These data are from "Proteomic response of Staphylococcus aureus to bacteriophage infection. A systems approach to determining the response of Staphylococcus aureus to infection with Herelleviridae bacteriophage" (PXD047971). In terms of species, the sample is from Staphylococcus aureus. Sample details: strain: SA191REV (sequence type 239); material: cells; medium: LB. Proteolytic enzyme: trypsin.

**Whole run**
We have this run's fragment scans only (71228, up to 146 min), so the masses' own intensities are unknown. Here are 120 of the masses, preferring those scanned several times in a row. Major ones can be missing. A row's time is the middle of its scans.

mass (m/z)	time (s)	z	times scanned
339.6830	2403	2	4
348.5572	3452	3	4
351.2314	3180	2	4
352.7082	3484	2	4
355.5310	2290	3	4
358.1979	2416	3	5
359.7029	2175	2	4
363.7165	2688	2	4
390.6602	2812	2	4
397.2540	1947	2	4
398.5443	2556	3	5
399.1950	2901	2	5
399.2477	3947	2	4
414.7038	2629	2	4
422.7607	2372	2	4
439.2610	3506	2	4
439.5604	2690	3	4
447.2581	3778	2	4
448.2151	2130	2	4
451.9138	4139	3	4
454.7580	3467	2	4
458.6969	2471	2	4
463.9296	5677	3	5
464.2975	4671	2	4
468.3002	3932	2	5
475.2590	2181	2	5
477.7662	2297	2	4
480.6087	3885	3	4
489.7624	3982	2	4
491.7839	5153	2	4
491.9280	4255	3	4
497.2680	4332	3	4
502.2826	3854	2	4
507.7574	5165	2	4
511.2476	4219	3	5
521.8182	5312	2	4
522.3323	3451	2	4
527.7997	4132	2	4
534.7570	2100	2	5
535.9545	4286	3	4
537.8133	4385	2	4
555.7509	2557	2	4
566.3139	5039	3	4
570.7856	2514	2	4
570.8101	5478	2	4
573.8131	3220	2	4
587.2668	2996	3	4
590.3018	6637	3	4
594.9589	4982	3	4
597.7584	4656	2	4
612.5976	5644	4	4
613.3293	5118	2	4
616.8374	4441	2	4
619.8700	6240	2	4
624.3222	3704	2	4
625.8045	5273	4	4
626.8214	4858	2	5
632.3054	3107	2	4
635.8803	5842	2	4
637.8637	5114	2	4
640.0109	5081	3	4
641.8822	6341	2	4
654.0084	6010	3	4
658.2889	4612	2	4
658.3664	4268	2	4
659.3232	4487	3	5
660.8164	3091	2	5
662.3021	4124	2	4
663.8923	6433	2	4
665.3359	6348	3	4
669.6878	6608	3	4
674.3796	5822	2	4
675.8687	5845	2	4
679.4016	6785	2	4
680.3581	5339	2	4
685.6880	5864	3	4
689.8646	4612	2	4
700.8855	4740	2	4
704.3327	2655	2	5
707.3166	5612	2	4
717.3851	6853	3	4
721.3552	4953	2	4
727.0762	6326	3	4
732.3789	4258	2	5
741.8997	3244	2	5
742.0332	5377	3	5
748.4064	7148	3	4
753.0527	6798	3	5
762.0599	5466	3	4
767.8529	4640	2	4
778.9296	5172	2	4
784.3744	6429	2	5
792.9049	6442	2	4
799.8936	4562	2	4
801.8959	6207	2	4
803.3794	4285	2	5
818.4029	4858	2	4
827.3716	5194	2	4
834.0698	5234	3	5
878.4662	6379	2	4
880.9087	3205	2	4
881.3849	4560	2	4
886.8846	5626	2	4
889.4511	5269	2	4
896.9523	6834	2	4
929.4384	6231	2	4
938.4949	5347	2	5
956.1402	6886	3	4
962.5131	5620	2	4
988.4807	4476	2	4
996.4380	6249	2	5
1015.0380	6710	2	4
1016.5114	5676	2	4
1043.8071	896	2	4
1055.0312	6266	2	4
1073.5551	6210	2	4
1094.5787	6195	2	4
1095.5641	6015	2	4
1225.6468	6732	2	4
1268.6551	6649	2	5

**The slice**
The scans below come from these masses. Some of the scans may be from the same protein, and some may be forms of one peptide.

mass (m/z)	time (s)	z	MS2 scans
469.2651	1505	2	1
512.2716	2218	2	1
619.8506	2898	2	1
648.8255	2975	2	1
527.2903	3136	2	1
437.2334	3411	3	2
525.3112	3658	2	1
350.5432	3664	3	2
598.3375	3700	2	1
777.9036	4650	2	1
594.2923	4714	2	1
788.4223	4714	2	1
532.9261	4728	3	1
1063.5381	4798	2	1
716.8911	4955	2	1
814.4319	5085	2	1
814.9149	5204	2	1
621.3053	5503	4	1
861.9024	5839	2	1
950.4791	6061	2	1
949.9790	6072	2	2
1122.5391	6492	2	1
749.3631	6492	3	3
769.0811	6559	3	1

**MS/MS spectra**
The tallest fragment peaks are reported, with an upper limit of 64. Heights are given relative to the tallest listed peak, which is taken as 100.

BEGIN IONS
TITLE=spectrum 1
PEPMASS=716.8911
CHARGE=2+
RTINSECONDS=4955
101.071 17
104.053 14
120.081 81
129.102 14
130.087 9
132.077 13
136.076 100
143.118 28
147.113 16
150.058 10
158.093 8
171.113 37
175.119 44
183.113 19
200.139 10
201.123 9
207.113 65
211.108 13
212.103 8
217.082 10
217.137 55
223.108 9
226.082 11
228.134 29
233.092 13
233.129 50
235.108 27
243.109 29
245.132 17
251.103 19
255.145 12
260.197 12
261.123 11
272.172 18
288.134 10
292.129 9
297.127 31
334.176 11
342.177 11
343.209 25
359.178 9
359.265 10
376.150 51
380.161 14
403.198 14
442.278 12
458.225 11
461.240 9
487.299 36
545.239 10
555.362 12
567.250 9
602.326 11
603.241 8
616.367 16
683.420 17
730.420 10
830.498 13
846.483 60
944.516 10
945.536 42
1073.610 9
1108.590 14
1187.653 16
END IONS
Peaks accounted for: {"147.113": "y1 +K", "260.197": "y2 +L", "359.265": "y3 +V", "616.367": "y6 +GAE", "830.498": "y8 +IT", "1108.590": "y10 +YD", "228.134": "b2 +IN", "129.102": "y1-H2O", "130.087": "y1-NH3", "211.108": "b2-NH3", "200.139": "a2", "376.150": "int. PYD", "136.076": "imm Y"}
Match: INPYDITGAEVLK - 95%
Further peaks fit a co-eluting peptide: MINQVYQLVAPR (2+), giving y1 175.119, b2 245.132, y2 272.172, y3 343.209, y4 442.278, y5 555.362, y6 683.420, y7 846.483, y9 1073.610, y10 1187.653

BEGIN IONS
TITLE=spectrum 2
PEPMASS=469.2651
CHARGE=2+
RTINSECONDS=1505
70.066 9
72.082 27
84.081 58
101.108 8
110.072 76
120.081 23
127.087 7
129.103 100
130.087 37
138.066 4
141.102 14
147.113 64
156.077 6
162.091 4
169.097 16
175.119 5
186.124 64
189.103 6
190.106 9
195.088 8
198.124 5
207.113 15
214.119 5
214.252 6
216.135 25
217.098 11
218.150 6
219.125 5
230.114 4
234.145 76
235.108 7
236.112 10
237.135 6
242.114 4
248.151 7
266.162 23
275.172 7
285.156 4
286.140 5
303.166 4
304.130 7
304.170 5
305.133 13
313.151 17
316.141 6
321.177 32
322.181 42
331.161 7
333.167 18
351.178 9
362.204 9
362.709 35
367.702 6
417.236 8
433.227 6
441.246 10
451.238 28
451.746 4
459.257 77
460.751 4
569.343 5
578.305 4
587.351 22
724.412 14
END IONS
Peaks accounted for: {"147.113": "y1 +K", "218.150": "y2 +A", "275.172": "y3 +G", "362.204": "y4 +S", "459.257": "y5 +P", "587.351": "y6 +K", "724.412": "y7 +H", "362.709": "y7²⁺", "214.119": "b2 +NV", "351.178": "b3 +H", "129.103": "y1-H2O", "130.087": "y1-NH3", "441.246": "y5-H2O", "569.343": "y6-H2O", "333.167": "b3-H2O", "186.124": "a2", "460.751": "prec-NH3²⁺", "237.135": "int. VH", "242.114": "int. PSG", "266.162": "int. HK", "313.151": "int. PSGA", "70.066": "imm P", "72.082": "imm V", "84.081": "imm K-NH3", "101.108": "imm K", "110.072": "imm H"}
Match: NVHKPSGAK - 99%

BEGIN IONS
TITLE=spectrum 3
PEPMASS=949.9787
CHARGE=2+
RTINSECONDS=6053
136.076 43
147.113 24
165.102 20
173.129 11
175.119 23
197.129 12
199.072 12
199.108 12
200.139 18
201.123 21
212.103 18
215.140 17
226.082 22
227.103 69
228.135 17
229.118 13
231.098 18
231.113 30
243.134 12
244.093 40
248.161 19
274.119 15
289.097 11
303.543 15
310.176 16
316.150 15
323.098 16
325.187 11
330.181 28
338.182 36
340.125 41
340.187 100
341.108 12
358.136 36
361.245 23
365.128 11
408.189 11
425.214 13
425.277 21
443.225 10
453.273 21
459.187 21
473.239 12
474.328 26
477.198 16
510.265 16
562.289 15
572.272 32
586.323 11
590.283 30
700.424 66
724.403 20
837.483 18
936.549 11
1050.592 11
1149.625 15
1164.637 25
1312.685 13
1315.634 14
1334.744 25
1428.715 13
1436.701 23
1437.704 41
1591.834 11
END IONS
Peaks accounted for: {"175.119": "y1 +R", "338.182": "y2 +Y", "1149.625": "y10", "1312.685": "y11 +Y", "199.072": "b2-H2O", "136.076": "imm Y"}
Match: DTEQLYGELITANIYR - 40%

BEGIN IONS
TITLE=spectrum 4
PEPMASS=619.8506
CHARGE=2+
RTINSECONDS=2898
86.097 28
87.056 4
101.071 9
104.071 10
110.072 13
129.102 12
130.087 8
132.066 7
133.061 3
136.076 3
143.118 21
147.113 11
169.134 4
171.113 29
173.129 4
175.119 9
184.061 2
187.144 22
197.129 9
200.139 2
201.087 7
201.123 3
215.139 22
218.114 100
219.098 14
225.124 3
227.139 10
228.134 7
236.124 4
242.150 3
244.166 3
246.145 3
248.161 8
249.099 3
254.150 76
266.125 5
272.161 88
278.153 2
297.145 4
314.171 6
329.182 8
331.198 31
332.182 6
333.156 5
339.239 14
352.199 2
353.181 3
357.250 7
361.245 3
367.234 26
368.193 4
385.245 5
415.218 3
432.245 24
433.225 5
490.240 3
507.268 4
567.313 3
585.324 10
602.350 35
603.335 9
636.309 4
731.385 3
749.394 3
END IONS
Peaks accounted for: {"147.113": "y1 +K", "248.161": "y2 +T", "361.245": "y3 +L", "636.309": "b5", "749.394": "b6 +I", "129.102": "y1-H2O", "130.087": "y1-NH3", "225.124": "b2-H2O", "353.181": "b3-H2O", "490.240": "b4-H2O", "731.385": "b6-H2O", "215.139": "a2", "86.097": "imm L/I", "101.071": "imm Q", "110.072": "imm H"}
Match: ELQHQIQLTK isolated at M+1 - 80%

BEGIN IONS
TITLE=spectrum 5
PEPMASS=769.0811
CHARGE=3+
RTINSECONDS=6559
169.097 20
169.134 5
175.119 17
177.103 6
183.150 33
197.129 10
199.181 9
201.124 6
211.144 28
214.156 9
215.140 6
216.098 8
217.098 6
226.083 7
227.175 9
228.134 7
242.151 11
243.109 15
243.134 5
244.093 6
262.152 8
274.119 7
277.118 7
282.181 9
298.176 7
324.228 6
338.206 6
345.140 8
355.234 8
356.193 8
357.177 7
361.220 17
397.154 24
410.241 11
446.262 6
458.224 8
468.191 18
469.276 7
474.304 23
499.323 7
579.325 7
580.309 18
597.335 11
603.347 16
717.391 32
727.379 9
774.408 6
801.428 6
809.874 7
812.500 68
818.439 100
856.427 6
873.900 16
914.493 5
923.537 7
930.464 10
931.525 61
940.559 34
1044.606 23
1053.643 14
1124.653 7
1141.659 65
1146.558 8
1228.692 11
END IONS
Peaks accounted for: {"175.119": "y1 +R", "262.152": "y2 +S", "361.220": "y3 +V", "474.304": "y4 +I", "603.347": "y5 +E", "717.391": "y6 +N", "818.439": "y7 +T", "931.525": "y8 +I", "1044.606": "y9 +L", "1141.659": "y10 +P", "1228.692": "y11 +S", "242.151": "b2 +QL", "355.234": "b3 +L", "469.276": "b4 +N", "597.335": "b5 +Q", "930.464": "b8 +FEG", "914.493": "y8-NH3", "338.206": "b3-NH3", "579.325": "b5-H2O", "580.309": "b5-NH3", "727.379": "b6-NH3", "856.427": "b7-NH3", "1146.558": "b10-H2O", "214.156": "a2", "183.150": "int. PL-CO", "197.129": "int. IT-H2O", "199.181": "int. LL-CO", "211.144": "int. PL", "215.140": "int. IT", "216.098": "int. TN", "226.083": "int. NE-H2O", "227.175": "int. LL", "228.134": "int. LN", "243.109": "int. NQ", "243.134": "int. EI", "244.093": "int. NE", "277.118": "int. FE", "298.176": "int. SPL", "324.228": "int. PLI", "345.140": "int. TNE", "356.193": "int. LNQ", "357.177": "int. NEI", "458.224": "int. ITNE"}
Match: QLLNQFEGFSPLITNEIVSR - 99%

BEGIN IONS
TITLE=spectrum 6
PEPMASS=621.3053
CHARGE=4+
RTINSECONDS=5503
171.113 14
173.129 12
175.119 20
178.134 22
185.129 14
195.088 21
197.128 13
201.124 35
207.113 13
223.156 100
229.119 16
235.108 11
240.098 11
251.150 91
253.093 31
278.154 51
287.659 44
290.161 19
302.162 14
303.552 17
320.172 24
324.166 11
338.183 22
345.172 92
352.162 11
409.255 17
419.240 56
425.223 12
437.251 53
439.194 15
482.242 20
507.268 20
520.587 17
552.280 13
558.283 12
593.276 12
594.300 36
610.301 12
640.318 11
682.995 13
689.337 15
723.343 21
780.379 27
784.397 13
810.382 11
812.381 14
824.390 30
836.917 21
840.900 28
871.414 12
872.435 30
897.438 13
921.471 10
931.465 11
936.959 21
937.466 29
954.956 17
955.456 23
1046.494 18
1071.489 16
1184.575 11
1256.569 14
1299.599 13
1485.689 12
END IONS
Peaks accounted for: {"278.154": "y2 +MK", "425.223": "y3 +F", "482.242": "y4 +G", "610.301": "y5 +Q", "810.382": "y7 +AE", "840.900": "y14²⁺", "897.438": "y15²⁺ +I", "954.956": "y16²⁺ +D", "251.150": "b2 +HI", "338.183": "b3 +S", "437.251": "b4 +V", "287.659": "b5²⁺ +H", "689.337": "b6 +D", "345.172": "b6²⁺", "1046.494": "b9 +IDE", "780.379": "b13²⁺", "520.587": "b13³⁺", "836.917": "b14²⁺ +L", "558.283": "b14³⁺", "872.435": "b15²⁺ +A", "936.959": "b16²⁺ +E", "593.276": "y5-NH3", "320.172": "b3-H2O", "419.240": "b4-H2O", "223.156": "a2", "409.255": "a4", "173.129": "int. IS-CO", "185.129": "int. LA", "201.124": "int. IS", "229.119": "int. DI", "253.093": "int. HD", "324.166": "int. SVH", "352.162": "int. VHD", "439.194": "int. SVHD", "937.466": "b16²⁺+i", "955.456": "y16²⁺+i"}
Match: HISVHDIDEIRDELAEQGFMK - 99%

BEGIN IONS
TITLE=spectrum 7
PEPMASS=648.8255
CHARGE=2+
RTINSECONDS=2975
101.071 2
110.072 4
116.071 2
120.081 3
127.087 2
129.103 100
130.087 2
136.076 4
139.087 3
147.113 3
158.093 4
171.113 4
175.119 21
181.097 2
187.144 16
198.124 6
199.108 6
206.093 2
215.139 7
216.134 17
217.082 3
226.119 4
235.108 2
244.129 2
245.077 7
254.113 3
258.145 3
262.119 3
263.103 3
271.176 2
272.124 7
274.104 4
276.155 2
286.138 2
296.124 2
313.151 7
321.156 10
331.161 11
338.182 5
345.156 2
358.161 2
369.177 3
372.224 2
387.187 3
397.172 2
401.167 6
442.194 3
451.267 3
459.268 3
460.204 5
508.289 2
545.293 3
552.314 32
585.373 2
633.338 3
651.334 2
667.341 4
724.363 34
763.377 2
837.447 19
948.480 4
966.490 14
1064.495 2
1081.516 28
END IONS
Peaks accounted for: {"175.119": "y1 +R", "338.182": "y2 +Y", "451.267": "y3 +I", "552.314": "y4 +T", "667.341": "y5 +D", "724.363": "y6 +G", "837.447": "y7 +I", "966.490": "y8 +E", "1081.516": "y9 +D", "216.134": "b2 +SK", "331.161": "b3 +D", "460.204": "b4 +E", "158.093": "y1-NH3", "321.156": "y2-NH3", "948.480": "y8-H2O", "1064.495": "y9-NH3", "198.124": "b2-H2O", "199.108": "b2-NH3", "313.151": "b3-H2O", "442.194": "b4-H2O", "171.113": "int. IG", "187.144": "int. TI-CO", "215.139": "int. TI", "217.082": "int. DT", "244.129": "int. KD", "245.077": "int. DE", "274.104": "int. GDT", "286.138": "int. IGD", "358.161": "int. DEI", "387.187": "int. IGDT", "136.076": "imm Y"}
Match: SKDEIGDTIYR - 99%

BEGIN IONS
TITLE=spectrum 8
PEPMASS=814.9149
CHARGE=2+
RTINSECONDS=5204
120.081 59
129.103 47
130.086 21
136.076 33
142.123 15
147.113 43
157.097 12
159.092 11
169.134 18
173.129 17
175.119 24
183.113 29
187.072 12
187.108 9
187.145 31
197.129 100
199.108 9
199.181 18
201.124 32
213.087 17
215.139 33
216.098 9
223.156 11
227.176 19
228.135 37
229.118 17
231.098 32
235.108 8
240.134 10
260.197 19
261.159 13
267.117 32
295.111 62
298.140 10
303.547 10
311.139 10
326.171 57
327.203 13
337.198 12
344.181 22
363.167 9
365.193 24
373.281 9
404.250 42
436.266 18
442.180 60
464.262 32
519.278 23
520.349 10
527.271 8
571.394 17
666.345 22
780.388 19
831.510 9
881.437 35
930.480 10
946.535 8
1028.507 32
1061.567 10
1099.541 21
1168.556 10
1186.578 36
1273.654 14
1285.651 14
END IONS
Peaks accounted for: {"175.119": "y1 +R", "831.510": "y7", "946.535": "y8 +D", "1061.567": "y9 +N(deam)", "1273.654": "y11 +PD", "228.135": "b2 +IN"}
Match: INQPDN(deam)DTILMVVR - 70%

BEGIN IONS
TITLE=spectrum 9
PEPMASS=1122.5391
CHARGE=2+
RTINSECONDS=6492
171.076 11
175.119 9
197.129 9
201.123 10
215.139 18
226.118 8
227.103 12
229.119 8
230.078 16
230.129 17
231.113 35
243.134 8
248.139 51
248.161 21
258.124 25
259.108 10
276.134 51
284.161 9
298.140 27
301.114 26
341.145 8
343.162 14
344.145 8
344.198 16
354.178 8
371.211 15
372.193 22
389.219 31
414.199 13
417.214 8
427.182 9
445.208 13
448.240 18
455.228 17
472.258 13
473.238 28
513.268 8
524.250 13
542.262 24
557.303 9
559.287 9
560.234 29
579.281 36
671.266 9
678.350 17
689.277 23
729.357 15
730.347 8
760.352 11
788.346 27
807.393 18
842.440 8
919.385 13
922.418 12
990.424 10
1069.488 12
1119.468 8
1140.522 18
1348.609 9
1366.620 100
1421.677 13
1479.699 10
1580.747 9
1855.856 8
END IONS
Peaks accounted for: {"248.161": "y2 +TK", "448.240": "y4 +AE", "579.281": "y5 +M", "678.350": "y6 +V", "807.393": "y7 +E", "922.418": "y8 +D", "1069.488": "y9 +F", "1140.522": "y10 +A", "1366.620": "y12 +PE", "1479.699": "y13 +L", "1580.747": "y14 +T", "1855.856": "y17 +TSS", "276.134": "b2 +QF", "389.219": "b3 +I", "1348.609": "y12-H2O", "258.124": "b2-H2O", "259.108": "b2-NH3", "371.211": "b3-H2O", "372.193": "b3-NH3", "472.258": "b4-H2O", "473.238": "b4-NH3", "559.287": "b5-H2O", "248.139": "a2", "197.129": "int. IT-H2O", "201.123": "int. EV-CO", "215.139": "int. IT", "227.103": "int. PE", "229.119": "int. EV", "298.140": "int. PEA", "344.145": "int. DEV", "445.208": "int. PEAF", "560.234": "int. PEAFD", "689.277": "int. PEAFDE"}
Match: QFITSSTLPEAFDEVMAETK - 99%

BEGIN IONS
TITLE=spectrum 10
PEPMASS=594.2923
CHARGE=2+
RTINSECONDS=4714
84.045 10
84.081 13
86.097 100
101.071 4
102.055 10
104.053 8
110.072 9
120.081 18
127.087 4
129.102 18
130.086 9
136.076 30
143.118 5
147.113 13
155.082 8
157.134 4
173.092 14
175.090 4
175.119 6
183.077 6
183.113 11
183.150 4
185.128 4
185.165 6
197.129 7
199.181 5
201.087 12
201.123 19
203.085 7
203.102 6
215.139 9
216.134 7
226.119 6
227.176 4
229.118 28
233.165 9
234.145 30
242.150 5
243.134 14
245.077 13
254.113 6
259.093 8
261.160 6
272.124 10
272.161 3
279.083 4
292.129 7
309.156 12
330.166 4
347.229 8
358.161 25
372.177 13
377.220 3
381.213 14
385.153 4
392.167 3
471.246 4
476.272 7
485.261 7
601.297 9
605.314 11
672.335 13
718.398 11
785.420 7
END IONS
Peaks accounted for: {"147.113": "y1 +K", "234.145": "y2 +S", "381.213": "y3 +F", "601.297": "y5 +GY", "672.335": "y6 +A", "785.420": "y7 +L", "201.087": "b2 +EA", "272.124": "b3 +A", "129.102": "y1-H2O", "130.086": "y1-NH3", "216.134": "y2-H2O", "183.077": "b2-H2O", "254.113": "b3-H2O", "385.153": "b4-H2O", "102.055": "a1", "173.092": "a2", "157.134": "int. LA-CO", "175.090": "int. AM-CO", "185.128": "int. LA", "203.085": "int. AM", "242.150": "int. LAG", "292.129": "int. AGY", "84.045": "imm E-H2O", "84.081": "imm K-NH3", "86.097": "imm L/I", "104.053": "imm M", "120.081": "imm F", "136.076": "imm Y"}
Match: EAAMLAGYFSK - 99%
Further peaks fit a co-eluting peptide: IDELIEEISK (2+), giving b2 229.118, y3 347.229, b3 358.161, b4 471.246, y4 476.272, y5 605.314, y6 718.398

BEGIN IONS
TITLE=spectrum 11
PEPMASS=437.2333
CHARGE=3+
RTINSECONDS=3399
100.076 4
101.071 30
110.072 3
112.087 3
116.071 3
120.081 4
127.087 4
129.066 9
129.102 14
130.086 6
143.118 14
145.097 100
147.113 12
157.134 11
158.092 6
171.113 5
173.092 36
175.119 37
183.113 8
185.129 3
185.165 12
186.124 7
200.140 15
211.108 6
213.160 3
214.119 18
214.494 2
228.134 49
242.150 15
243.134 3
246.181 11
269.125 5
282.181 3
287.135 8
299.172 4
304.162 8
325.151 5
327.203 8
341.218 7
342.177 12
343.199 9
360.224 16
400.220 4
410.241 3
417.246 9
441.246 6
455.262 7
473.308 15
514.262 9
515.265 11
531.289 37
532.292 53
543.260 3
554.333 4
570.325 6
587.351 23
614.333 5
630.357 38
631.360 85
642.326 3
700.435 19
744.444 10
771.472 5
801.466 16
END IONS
Peaks accounted for: none made
Match: none found
Seems to contain ions of: AGIVNLER (2+), giving b2 129.066, y1 175.119, b3 242.150, y2 304.162, b4 341.218, y3 417.246, b5 455.262, y4 531.289, y5 630.357

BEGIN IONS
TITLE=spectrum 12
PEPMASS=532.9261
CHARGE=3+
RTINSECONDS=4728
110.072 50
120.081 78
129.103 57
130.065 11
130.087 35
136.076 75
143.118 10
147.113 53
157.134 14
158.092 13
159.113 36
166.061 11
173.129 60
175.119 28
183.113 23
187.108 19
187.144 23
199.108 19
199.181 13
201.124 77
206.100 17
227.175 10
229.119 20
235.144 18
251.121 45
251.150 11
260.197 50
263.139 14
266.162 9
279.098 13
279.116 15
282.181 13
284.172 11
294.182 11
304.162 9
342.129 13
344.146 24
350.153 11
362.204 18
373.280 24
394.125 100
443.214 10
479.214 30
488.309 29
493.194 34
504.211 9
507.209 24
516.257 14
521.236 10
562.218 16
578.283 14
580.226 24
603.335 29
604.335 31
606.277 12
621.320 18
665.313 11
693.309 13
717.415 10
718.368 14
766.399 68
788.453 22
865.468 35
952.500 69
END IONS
Peaks accounted for: {"175.119": "y1 +R", "621.320": "y5", "718.368": "y6 +P", "521.236": "b4", "158.092": "y1-NH3", "504.211": "b4-NH3", "120.081": "imm F", "136.076": "imm Y"}
Match: KYDNPFNPPMFAR - 90%

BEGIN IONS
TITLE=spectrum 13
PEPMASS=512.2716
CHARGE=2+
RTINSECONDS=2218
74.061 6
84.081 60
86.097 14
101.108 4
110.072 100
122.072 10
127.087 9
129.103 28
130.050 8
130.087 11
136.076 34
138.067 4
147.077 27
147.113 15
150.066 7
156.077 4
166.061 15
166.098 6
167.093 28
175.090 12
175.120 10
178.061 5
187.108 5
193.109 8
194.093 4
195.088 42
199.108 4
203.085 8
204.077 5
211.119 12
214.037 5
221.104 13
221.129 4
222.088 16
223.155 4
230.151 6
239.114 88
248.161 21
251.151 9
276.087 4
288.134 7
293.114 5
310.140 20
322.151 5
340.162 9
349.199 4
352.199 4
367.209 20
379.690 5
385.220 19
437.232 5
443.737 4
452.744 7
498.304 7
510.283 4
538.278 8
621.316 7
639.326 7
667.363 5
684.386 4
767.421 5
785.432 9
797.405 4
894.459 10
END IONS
Peaks accounted for: {"147.113": "y1 +K", "248.161": "y2 +T", "385.220": "y3 +H", "498.304": "y4 +L", "684.386": "y5 +W", "785.432": "y6 +T", "239.114": "b2 +TH", "340.162": "b3 +T", "639.326": "b5 +WL", "129.103": "y1-H2O", "130.087": "y1-NH3", "230.151": "y2-H2O", "367.209": "y3-H2O", "667.363": "y5-NH3", "767.421": "y6-H2O", "452.744": "y7-H2O²⁺", "221.104": "b2-H2O", "322.151": "b3-H2O", "621.316": "b5-H2O", "379.690": "b6-H2O²⁺", "74.061": "a1", "211.119": "a2", "223.155": "int. LH-CO", "251.151": "int. LH", "288.134": "int. TW", "352.199": "int. LHT", "437.232": "int. WLH", "538.278": "int. HTWL", "84.081": "imm K-NH3", "86.097": "imm L/I", "101.108": "imm K", "110.072": "imm H"}
Match: THTWLHTK - 99%

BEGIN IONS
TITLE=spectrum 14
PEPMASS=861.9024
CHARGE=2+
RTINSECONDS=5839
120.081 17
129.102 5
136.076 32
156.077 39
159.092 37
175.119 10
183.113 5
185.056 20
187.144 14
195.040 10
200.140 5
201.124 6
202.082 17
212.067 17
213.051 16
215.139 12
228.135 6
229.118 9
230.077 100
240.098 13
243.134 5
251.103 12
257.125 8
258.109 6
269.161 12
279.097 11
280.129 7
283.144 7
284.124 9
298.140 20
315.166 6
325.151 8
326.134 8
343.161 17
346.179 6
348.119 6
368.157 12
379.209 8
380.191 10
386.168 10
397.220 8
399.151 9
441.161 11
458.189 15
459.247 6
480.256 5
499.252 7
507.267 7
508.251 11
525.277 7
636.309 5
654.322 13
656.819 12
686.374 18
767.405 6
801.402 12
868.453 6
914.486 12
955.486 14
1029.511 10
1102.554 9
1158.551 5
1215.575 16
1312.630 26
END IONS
Peaks accounted for: {"156.077": "y1 +H", "269.161": "y2 +L", "397.220": "y3 +Q", "525.277": "y4 +Q", "654.322": "y5 +E", "767.405": "y6 +I", "868.453": "y7 +T", "955.486": "y8 +S", "1102.554": "y9 +F", "230.077": "b2 +DN", "343.161": "b3 +I", "458.189": "b4 +D", "379.209": "y3-H2O", "380.191": "y3-NH3", "507.267": "y4-H2O", "508.251": "y4-NH3", "636.309": "y5-H2O", "212.067": "b2-H2O", "213.051": "b2-NH3", "325.151": "b3-H2O", "326.134": "b3-NH3", "441.161": "b4-NH3", "202.082": "a2", "315.166": "a3", "187.144": "int. TI-CO", "200.140": "int. NI-CO", "201.124": "int. ID-CO", "215.139": "int. TI", "228.135": "int. NI", "229.118": "int. ID", "240.098": "int. EQ-H2O", "243.134": "int. IE", "251.103": "int. DY-CO", "257.125": "int. QQ", "258.109": "int. EQ", "279.097": "int. DY", "368.157": "int. EQQ-H2O", "386.168": "int. EQQ", "499.252": "int. IEQQ", "120.081": "imm F", "136.076": "imm Y"}
Match: DNIDYFSTIEQQLH - 99%

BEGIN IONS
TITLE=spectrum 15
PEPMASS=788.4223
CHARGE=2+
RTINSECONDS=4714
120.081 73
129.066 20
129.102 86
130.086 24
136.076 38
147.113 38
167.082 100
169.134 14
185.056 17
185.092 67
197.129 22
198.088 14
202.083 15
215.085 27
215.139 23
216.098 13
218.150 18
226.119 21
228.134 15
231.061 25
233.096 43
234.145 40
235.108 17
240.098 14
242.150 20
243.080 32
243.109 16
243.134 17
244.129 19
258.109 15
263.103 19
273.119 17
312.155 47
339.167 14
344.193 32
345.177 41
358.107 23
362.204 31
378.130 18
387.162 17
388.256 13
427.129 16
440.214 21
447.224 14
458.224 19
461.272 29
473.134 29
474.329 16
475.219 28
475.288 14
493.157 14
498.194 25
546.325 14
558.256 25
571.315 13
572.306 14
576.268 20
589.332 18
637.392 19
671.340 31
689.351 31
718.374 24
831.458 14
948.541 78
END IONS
Peaks accounted for: {"147.113": "y1 +K", "474.329": "y4 +TLI", "637.392": "y5 +Y", "948.541": "y8 +PVD", "129.066": "b2 +AG", "243.109": "b3 +N", "387.162": "b5 +SG", "129.102": "y1-H2O", "130.086": "y1-NH3", "498.194": "b6-NH3", "136.076": "imm Y"}
Match: AGNSGQIPVDYTLIK - 99%

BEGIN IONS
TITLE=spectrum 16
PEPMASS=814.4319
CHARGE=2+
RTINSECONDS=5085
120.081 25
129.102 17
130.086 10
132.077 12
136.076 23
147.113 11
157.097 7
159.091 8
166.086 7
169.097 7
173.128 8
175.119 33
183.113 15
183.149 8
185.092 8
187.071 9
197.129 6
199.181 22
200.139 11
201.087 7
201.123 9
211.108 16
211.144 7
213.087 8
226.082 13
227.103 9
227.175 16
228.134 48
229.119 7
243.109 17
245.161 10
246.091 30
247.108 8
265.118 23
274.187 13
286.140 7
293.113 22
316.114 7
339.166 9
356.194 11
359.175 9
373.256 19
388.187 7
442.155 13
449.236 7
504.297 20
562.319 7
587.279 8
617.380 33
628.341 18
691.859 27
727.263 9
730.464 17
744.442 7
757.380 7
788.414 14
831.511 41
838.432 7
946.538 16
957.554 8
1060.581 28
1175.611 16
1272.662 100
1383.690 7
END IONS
Peaks accounted for: {"175.119": "y1 +R", "274.187": "y2 +V", "373.256": "y3 +V", "504.297": "y4 +M", "617.380": "y5 +L", "730.464": "y6 +I", "831.511": "y7 +T", "946.538": "y8 +D", "1060.581": "y9 +N", "1175.611": "y10 +D", "1272.662": "y11 +P", "228.134": "b2 +IN", "356.194": "b3 +Q", "1383.690": "y12-NH3", "691.859": "y12-H2O²⁺", "211.108": "b2-NH3", "339.166": "b3-NH3", "200.139": "a2", "185.092": "int. PD-CO", "199.181": "int. IL-CO", "213.087": "int. PD", "227.175": "int. IL", "243.109": "int. NQ", "442.155": "int. PDND"}
Match: INQPDNDTILMVVR - 90%

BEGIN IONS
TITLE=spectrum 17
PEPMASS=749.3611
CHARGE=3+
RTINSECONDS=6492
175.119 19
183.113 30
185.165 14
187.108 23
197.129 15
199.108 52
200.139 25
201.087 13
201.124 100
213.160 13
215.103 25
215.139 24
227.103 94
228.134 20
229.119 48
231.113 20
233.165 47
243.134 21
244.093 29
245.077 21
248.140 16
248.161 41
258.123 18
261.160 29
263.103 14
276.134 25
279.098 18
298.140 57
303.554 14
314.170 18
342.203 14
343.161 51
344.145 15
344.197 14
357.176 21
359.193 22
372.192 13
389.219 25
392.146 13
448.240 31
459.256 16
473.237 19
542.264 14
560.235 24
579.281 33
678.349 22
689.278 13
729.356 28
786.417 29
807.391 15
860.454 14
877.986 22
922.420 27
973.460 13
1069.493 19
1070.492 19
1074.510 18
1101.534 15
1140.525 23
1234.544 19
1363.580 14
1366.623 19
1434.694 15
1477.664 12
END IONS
Peaks accounted for: {"248.161": "y2 +TK", "448.240": "y4 +AE", "579.281": "y5 +M", "678.349": "y6 +V", "807.391": "y7 +E", "922.420": "y8 +D", "1069.493": "y9 +F", "1140.525": "y10 +A", "1366.623": "y12 +PE", "276.134": "b2 +QF", "389.219": "b3 +I", "359.193": "y3-H2O", "258.123": "b2-H2O", "372.192": "b3-NH3", "473.237": "b4-NH3", "860.454": "b8-H2O", "248.140": "a2", "298.140": "int. PEA", "344.145": "int. DEV", "392.146": "int. FDE", "560.235": "int. PEAFD", "689.278": "int. PEAFDE", "1070.492": "y9+i"}
Match: QFITSSTLPEAFDEVMAETK isolated at M+2 - 99%

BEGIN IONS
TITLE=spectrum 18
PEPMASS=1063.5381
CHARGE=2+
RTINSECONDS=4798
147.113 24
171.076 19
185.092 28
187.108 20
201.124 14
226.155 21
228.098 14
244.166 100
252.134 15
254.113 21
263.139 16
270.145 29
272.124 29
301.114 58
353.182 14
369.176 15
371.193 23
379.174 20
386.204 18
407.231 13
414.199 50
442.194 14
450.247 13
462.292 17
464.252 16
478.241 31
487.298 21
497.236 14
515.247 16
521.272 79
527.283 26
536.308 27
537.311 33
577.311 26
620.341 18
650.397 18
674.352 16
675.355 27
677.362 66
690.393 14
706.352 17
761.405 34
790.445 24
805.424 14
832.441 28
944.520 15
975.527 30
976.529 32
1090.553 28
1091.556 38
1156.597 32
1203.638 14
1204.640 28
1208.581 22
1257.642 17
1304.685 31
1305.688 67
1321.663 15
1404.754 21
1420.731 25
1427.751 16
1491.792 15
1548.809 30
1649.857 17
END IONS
Peaks accounted for: {"147.113": "y1 +K", "462.292": "y4 +TTI", "761.405": "y7 +PSD", "832.441": "y8 +A", "1208.581": "y11 +FND", "1321.663": "y12 +I", "1420.731": "y13 +V", "706.352": "b7", "805.424": "b8 +V", "201.124": "a2"}
Match: DIPGSHVVIFNDAPSDTTIK - 90%

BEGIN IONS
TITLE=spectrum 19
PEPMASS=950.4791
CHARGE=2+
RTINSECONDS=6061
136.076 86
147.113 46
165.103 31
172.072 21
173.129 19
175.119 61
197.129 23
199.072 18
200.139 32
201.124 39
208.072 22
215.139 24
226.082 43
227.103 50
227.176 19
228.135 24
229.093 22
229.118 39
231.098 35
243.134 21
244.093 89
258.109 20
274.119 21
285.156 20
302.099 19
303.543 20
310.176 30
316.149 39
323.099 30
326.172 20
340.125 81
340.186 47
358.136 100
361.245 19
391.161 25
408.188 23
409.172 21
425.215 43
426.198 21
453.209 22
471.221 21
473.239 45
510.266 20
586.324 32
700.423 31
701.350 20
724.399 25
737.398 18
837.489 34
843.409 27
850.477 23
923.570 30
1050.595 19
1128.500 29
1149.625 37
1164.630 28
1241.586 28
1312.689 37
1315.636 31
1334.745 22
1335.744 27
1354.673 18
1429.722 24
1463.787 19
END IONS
Peaks accounted for: {"175.119": "y1 +R", "737.398": "y6", "850.477": "y7 +I", "1149.625": "y10 +GEL", "1312.689": "y11 +Y", "199.072": "b2-H2O", "136.076": "imm Y"}
Match: DTEQLYGELITANIYR isolated at M+1 - 80%

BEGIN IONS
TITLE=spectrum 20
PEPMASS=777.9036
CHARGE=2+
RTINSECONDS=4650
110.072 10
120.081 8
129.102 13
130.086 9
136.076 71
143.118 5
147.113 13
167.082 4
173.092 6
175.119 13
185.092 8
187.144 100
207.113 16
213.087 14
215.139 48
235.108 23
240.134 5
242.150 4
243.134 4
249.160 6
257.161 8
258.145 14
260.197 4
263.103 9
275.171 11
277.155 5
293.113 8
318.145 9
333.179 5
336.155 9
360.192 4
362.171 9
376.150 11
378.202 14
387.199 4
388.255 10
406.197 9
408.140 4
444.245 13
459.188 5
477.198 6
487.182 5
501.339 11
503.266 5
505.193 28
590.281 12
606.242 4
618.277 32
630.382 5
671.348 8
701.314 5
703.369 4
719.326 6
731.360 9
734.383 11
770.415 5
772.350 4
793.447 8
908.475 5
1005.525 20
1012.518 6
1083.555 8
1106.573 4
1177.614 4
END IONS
Peaks accounted for: {"147.113": "y1 +K", "275.171": "y2 +Q", "388.255": "y3 +I", "501.339": "y4 +L", "630.382": "y5 +E", "793.447": "y6 +Y", "908.475": "y7 +D", "1005.525": "y8 +P", "503.266": "y8²⁺", "1106.573": "y9 +T", "1177.614": "y10 +A", "215.139": "b2 +TL", "378.202": "b3 +Y", "129.102": "y1-H2O", "130.086": "y1-NH3", "257.161": "y2-H2O", "258.145": "y2-NH3", "360.192": "b3-H2O", "187.144": "a2", "173.092": "int. AT", "185.092": "int. PD-CO", "207.113": "int. YA-CO", "213.087": "int. PD", "235.108": "int. YA", "242.150": "int. IQ", "243.134": "int. EL", "249.160": "int. LY-CO", "277.155": "int. LY", "293.113": "int. YE", "318.145": "int. YAT-H2O", "336.155": "int. YAT", "376.150": "int. PDY", "406.197": "int. YEL", "408.140": "int. DYE", "477.198": "int. TPDY", "505.193": "int. PDYE", "618.277": "int. PDYEL", "731.360": "int. PDYELI", "136.076": "imm Y"}
Match: TLYATPDYELIQK - 99%

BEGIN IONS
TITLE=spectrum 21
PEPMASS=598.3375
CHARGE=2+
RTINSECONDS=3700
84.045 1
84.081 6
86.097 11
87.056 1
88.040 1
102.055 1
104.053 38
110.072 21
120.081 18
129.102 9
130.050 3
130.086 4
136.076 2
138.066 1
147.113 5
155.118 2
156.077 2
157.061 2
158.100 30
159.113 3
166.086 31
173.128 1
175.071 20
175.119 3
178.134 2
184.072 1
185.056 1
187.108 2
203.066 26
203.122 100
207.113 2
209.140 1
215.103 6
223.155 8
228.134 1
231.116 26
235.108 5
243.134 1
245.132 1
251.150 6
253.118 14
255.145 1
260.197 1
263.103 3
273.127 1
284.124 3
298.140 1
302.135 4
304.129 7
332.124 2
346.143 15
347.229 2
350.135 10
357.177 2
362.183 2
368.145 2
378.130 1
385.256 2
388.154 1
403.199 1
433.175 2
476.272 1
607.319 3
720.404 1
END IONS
Peaks accounted for: {"147.113": "y1 +K", "260.197": "y2 +I", "347.229": "y3 +S", "476.272": "y4 +E", "251.150": "b2 +HL", "607.319": "b6", "720.404": "b7 +I", "129.102": "y1-H2O", "130.086": "y1-NH3", "362.183": "b3-H2O", "223.155": "a2", "84.045": "imm E-H2O", "84.081": "imm K-NH3", "86.097": "imm L/I", "102.055": "imm E", "110.072": "imm H"}
Match: HLEGGIIESIK - 90%

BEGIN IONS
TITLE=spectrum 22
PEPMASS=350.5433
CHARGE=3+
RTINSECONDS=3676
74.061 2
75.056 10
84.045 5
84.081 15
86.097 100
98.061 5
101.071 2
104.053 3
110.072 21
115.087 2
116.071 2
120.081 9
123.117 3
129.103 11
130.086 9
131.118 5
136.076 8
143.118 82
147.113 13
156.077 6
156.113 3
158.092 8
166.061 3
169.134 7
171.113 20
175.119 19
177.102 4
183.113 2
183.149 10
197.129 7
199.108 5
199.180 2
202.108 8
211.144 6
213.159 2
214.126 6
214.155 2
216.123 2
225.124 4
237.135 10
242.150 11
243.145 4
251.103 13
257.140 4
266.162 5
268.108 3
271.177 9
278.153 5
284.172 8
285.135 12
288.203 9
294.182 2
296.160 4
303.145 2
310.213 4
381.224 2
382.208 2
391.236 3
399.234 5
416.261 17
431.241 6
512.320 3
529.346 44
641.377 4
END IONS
Peaks accounted for: {"147.113": "y1 +K", "74.061": "y1²⁺", "284.172": "y2 +H", "431.241": "y3 +F", "216.123": "y3²⁺", "641.377": "y5 +PI", "211.144": "b2 +LP", "129.103": "y1-H2O", "130.086": "y1-NH3", "266.162": "y2-H2O", "391.236": "b4-H2O", "183.149": "a2", "278.153": "int. PPT-H2O", "296.160": "int. PPT", "84.081": "imm K-NH3", "86.097": "imm L/I", "110.072": "imm H", "120.081": "imm F"}
Match: LPPTPIFHK - 99%

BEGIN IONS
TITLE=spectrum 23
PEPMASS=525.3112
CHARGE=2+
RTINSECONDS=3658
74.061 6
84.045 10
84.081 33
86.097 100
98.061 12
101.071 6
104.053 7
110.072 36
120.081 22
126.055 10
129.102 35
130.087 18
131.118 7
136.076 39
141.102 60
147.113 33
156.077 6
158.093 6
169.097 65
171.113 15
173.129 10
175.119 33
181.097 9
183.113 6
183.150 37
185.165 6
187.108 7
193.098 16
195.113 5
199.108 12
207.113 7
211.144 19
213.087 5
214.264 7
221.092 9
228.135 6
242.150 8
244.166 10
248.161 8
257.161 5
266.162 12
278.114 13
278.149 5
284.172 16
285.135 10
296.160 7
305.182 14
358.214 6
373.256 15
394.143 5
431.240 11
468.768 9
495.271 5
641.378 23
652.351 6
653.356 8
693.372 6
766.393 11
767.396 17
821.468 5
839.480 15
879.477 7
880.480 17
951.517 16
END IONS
Same neutral mass as scan 22, in a different charge state and at about the same time. Recurring here: that scan's b2, y1, y2, y3 and y5.
Peaks accounted for: {"147.113": "y1 +K", "284.172": "y2 +H", "431.240": "y3 +F", "641.378": "y5 +PI", "839.480": "y7 +PT", "468.768": "y8²⁺ +P", "211.144": "b2 +LP", "129.102": "y1-H2O", "130.087": "y1-NH3", "266.162": "y2-H2O", "821.468": "y7-H2O", "183.150": "a2", "278.149": "int. PPT-H2O", "296.160": "int. PPT", "358.214": "int. PIF", "495.271": "int. PIFH", "693.372": "int. PTPIFH", "74.061": "imm T", "84.081": "imm K-NH3", "86.097": "imm L/I", "110.072": "imm H", "120.081": "imm F"}
Match: LPPTPIFHK - 99%

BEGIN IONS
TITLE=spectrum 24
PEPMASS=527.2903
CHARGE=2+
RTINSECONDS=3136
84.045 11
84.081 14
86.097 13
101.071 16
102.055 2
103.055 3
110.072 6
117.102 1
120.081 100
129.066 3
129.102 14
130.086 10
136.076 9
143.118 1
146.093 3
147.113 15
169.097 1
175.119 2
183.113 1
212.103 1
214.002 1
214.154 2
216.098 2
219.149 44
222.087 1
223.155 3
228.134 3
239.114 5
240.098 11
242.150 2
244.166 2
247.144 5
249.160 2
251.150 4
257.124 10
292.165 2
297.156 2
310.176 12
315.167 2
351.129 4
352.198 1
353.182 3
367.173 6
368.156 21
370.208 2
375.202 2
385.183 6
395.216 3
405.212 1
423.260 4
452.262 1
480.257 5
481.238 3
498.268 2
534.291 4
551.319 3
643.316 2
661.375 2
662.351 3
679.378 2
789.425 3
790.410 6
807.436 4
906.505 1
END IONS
Peaks accounted for: {"147.113": "y1 +K", "310.176": "y2 +Y", "423.260": "y3 +L", "551.319": "y4 +Q", "679.378": "y5 +Q", "807.436": "y6 +Q", "906.505": "y7 +V", "247.144": "b2 +FV", "375.202": "b3 +Q", "129.102": "y1-H2O", "130.086": "y1-NH3", "292.165": "y2-H2O", "534.291": "y4-NH3", "662.351": "y5-NH3", "790.410": "y6-NH3", "219.149": "a2", "214.154": "int. QL-CO", "228.134": "int. VQ", "242.150": "int. QL", "257.124": "int. QQ", "370.208": "int. QQL", "385.183": "int. QQQ", "405.212": "int. QLY", "498.268": "int. QQQL", "84.045": "imm Q-NH3", "84.081": "imm K-NH3", "86.097": "imm L/I", "101.071": "imm Q", "120.081": "imm F", "136.076": "imm Y"}
Match: FVQQQLYK - 99%

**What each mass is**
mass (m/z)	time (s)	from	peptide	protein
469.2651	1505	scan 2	NVHKPSGAK	rqcH
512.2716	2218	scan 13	THTWLHTK	rqcH
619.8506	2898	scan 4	ELQHQIQLTK isolated at M+1 (uncertain)	rqcH, if the peptide is right
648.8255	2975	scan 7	SKDEIGDTIYR	rqcH
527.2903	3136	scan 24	FVQQQLYK	rqcH
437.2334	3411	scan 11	unassigned	-
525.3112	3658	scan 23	LPPTPIFHK	rqcH
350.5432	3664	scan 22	LPPTPIFHK	rqcH
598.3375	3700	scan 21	HLEGGIIESIK	rqcH
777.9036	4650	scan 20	TLYATPDYELIQK	rqcH
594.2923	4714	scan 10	EAAMLAGYFSK	rqcH
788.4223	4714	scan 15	AGNSGQIPVDYTLIK	rqcH
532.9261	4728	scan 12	KYDNPFNPPMFAR	rqcH
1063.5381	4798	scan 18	DIPGSHVVIFNDAPSDTTIK	rqcH
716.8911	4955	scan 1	INPYDITGAEVLK	rqcH
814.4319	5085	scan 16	INQPDNDTILMVVR	rqcH
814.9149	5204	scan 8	INQPDN(deam)DTILMVVR (uncertain)	rqcH, if the peptide is right
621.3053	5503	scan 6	HISVHDIDEIRDELAEQGFMK	rqcH
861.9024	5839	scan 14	DNIDYFSTIEQQLH	rqcH
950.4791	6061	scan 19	DTEQLYGELITANIYR isolated at M+1 (uncertain)	rqcH, if the peptide is right
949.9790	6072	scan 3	DTEQLYGELITANIYR (only a guess)	rqcH, if the peptide is right
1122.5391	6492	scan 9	QFITSSTLPEAFDEVMAETK	rqcH
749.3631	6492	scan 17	QFITSSTLPEAFDEVMAETK isolated at M+2	rqcH
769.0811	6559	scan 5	QLLNQFEGFSPLITNEIVSR	rqcH

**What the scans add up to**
- Scans 1, 2, 5, 6, 7, 9, 10, 12, 13, 14, 15, 16, 17, 18, 20, 21, 22, 23 and 24: 17 peptides of Rqc2 homolog RqcH (rqcH, A0A0E8GCM1). These scans cover residues 26-39, 64-76, 81-91, 105-115, 169-181, 193-212, 214-242, 296-303, 396-430, 476-538 and 549-561 of its 565 residues. Scans 3, 4, 8 and 19 may belong here too.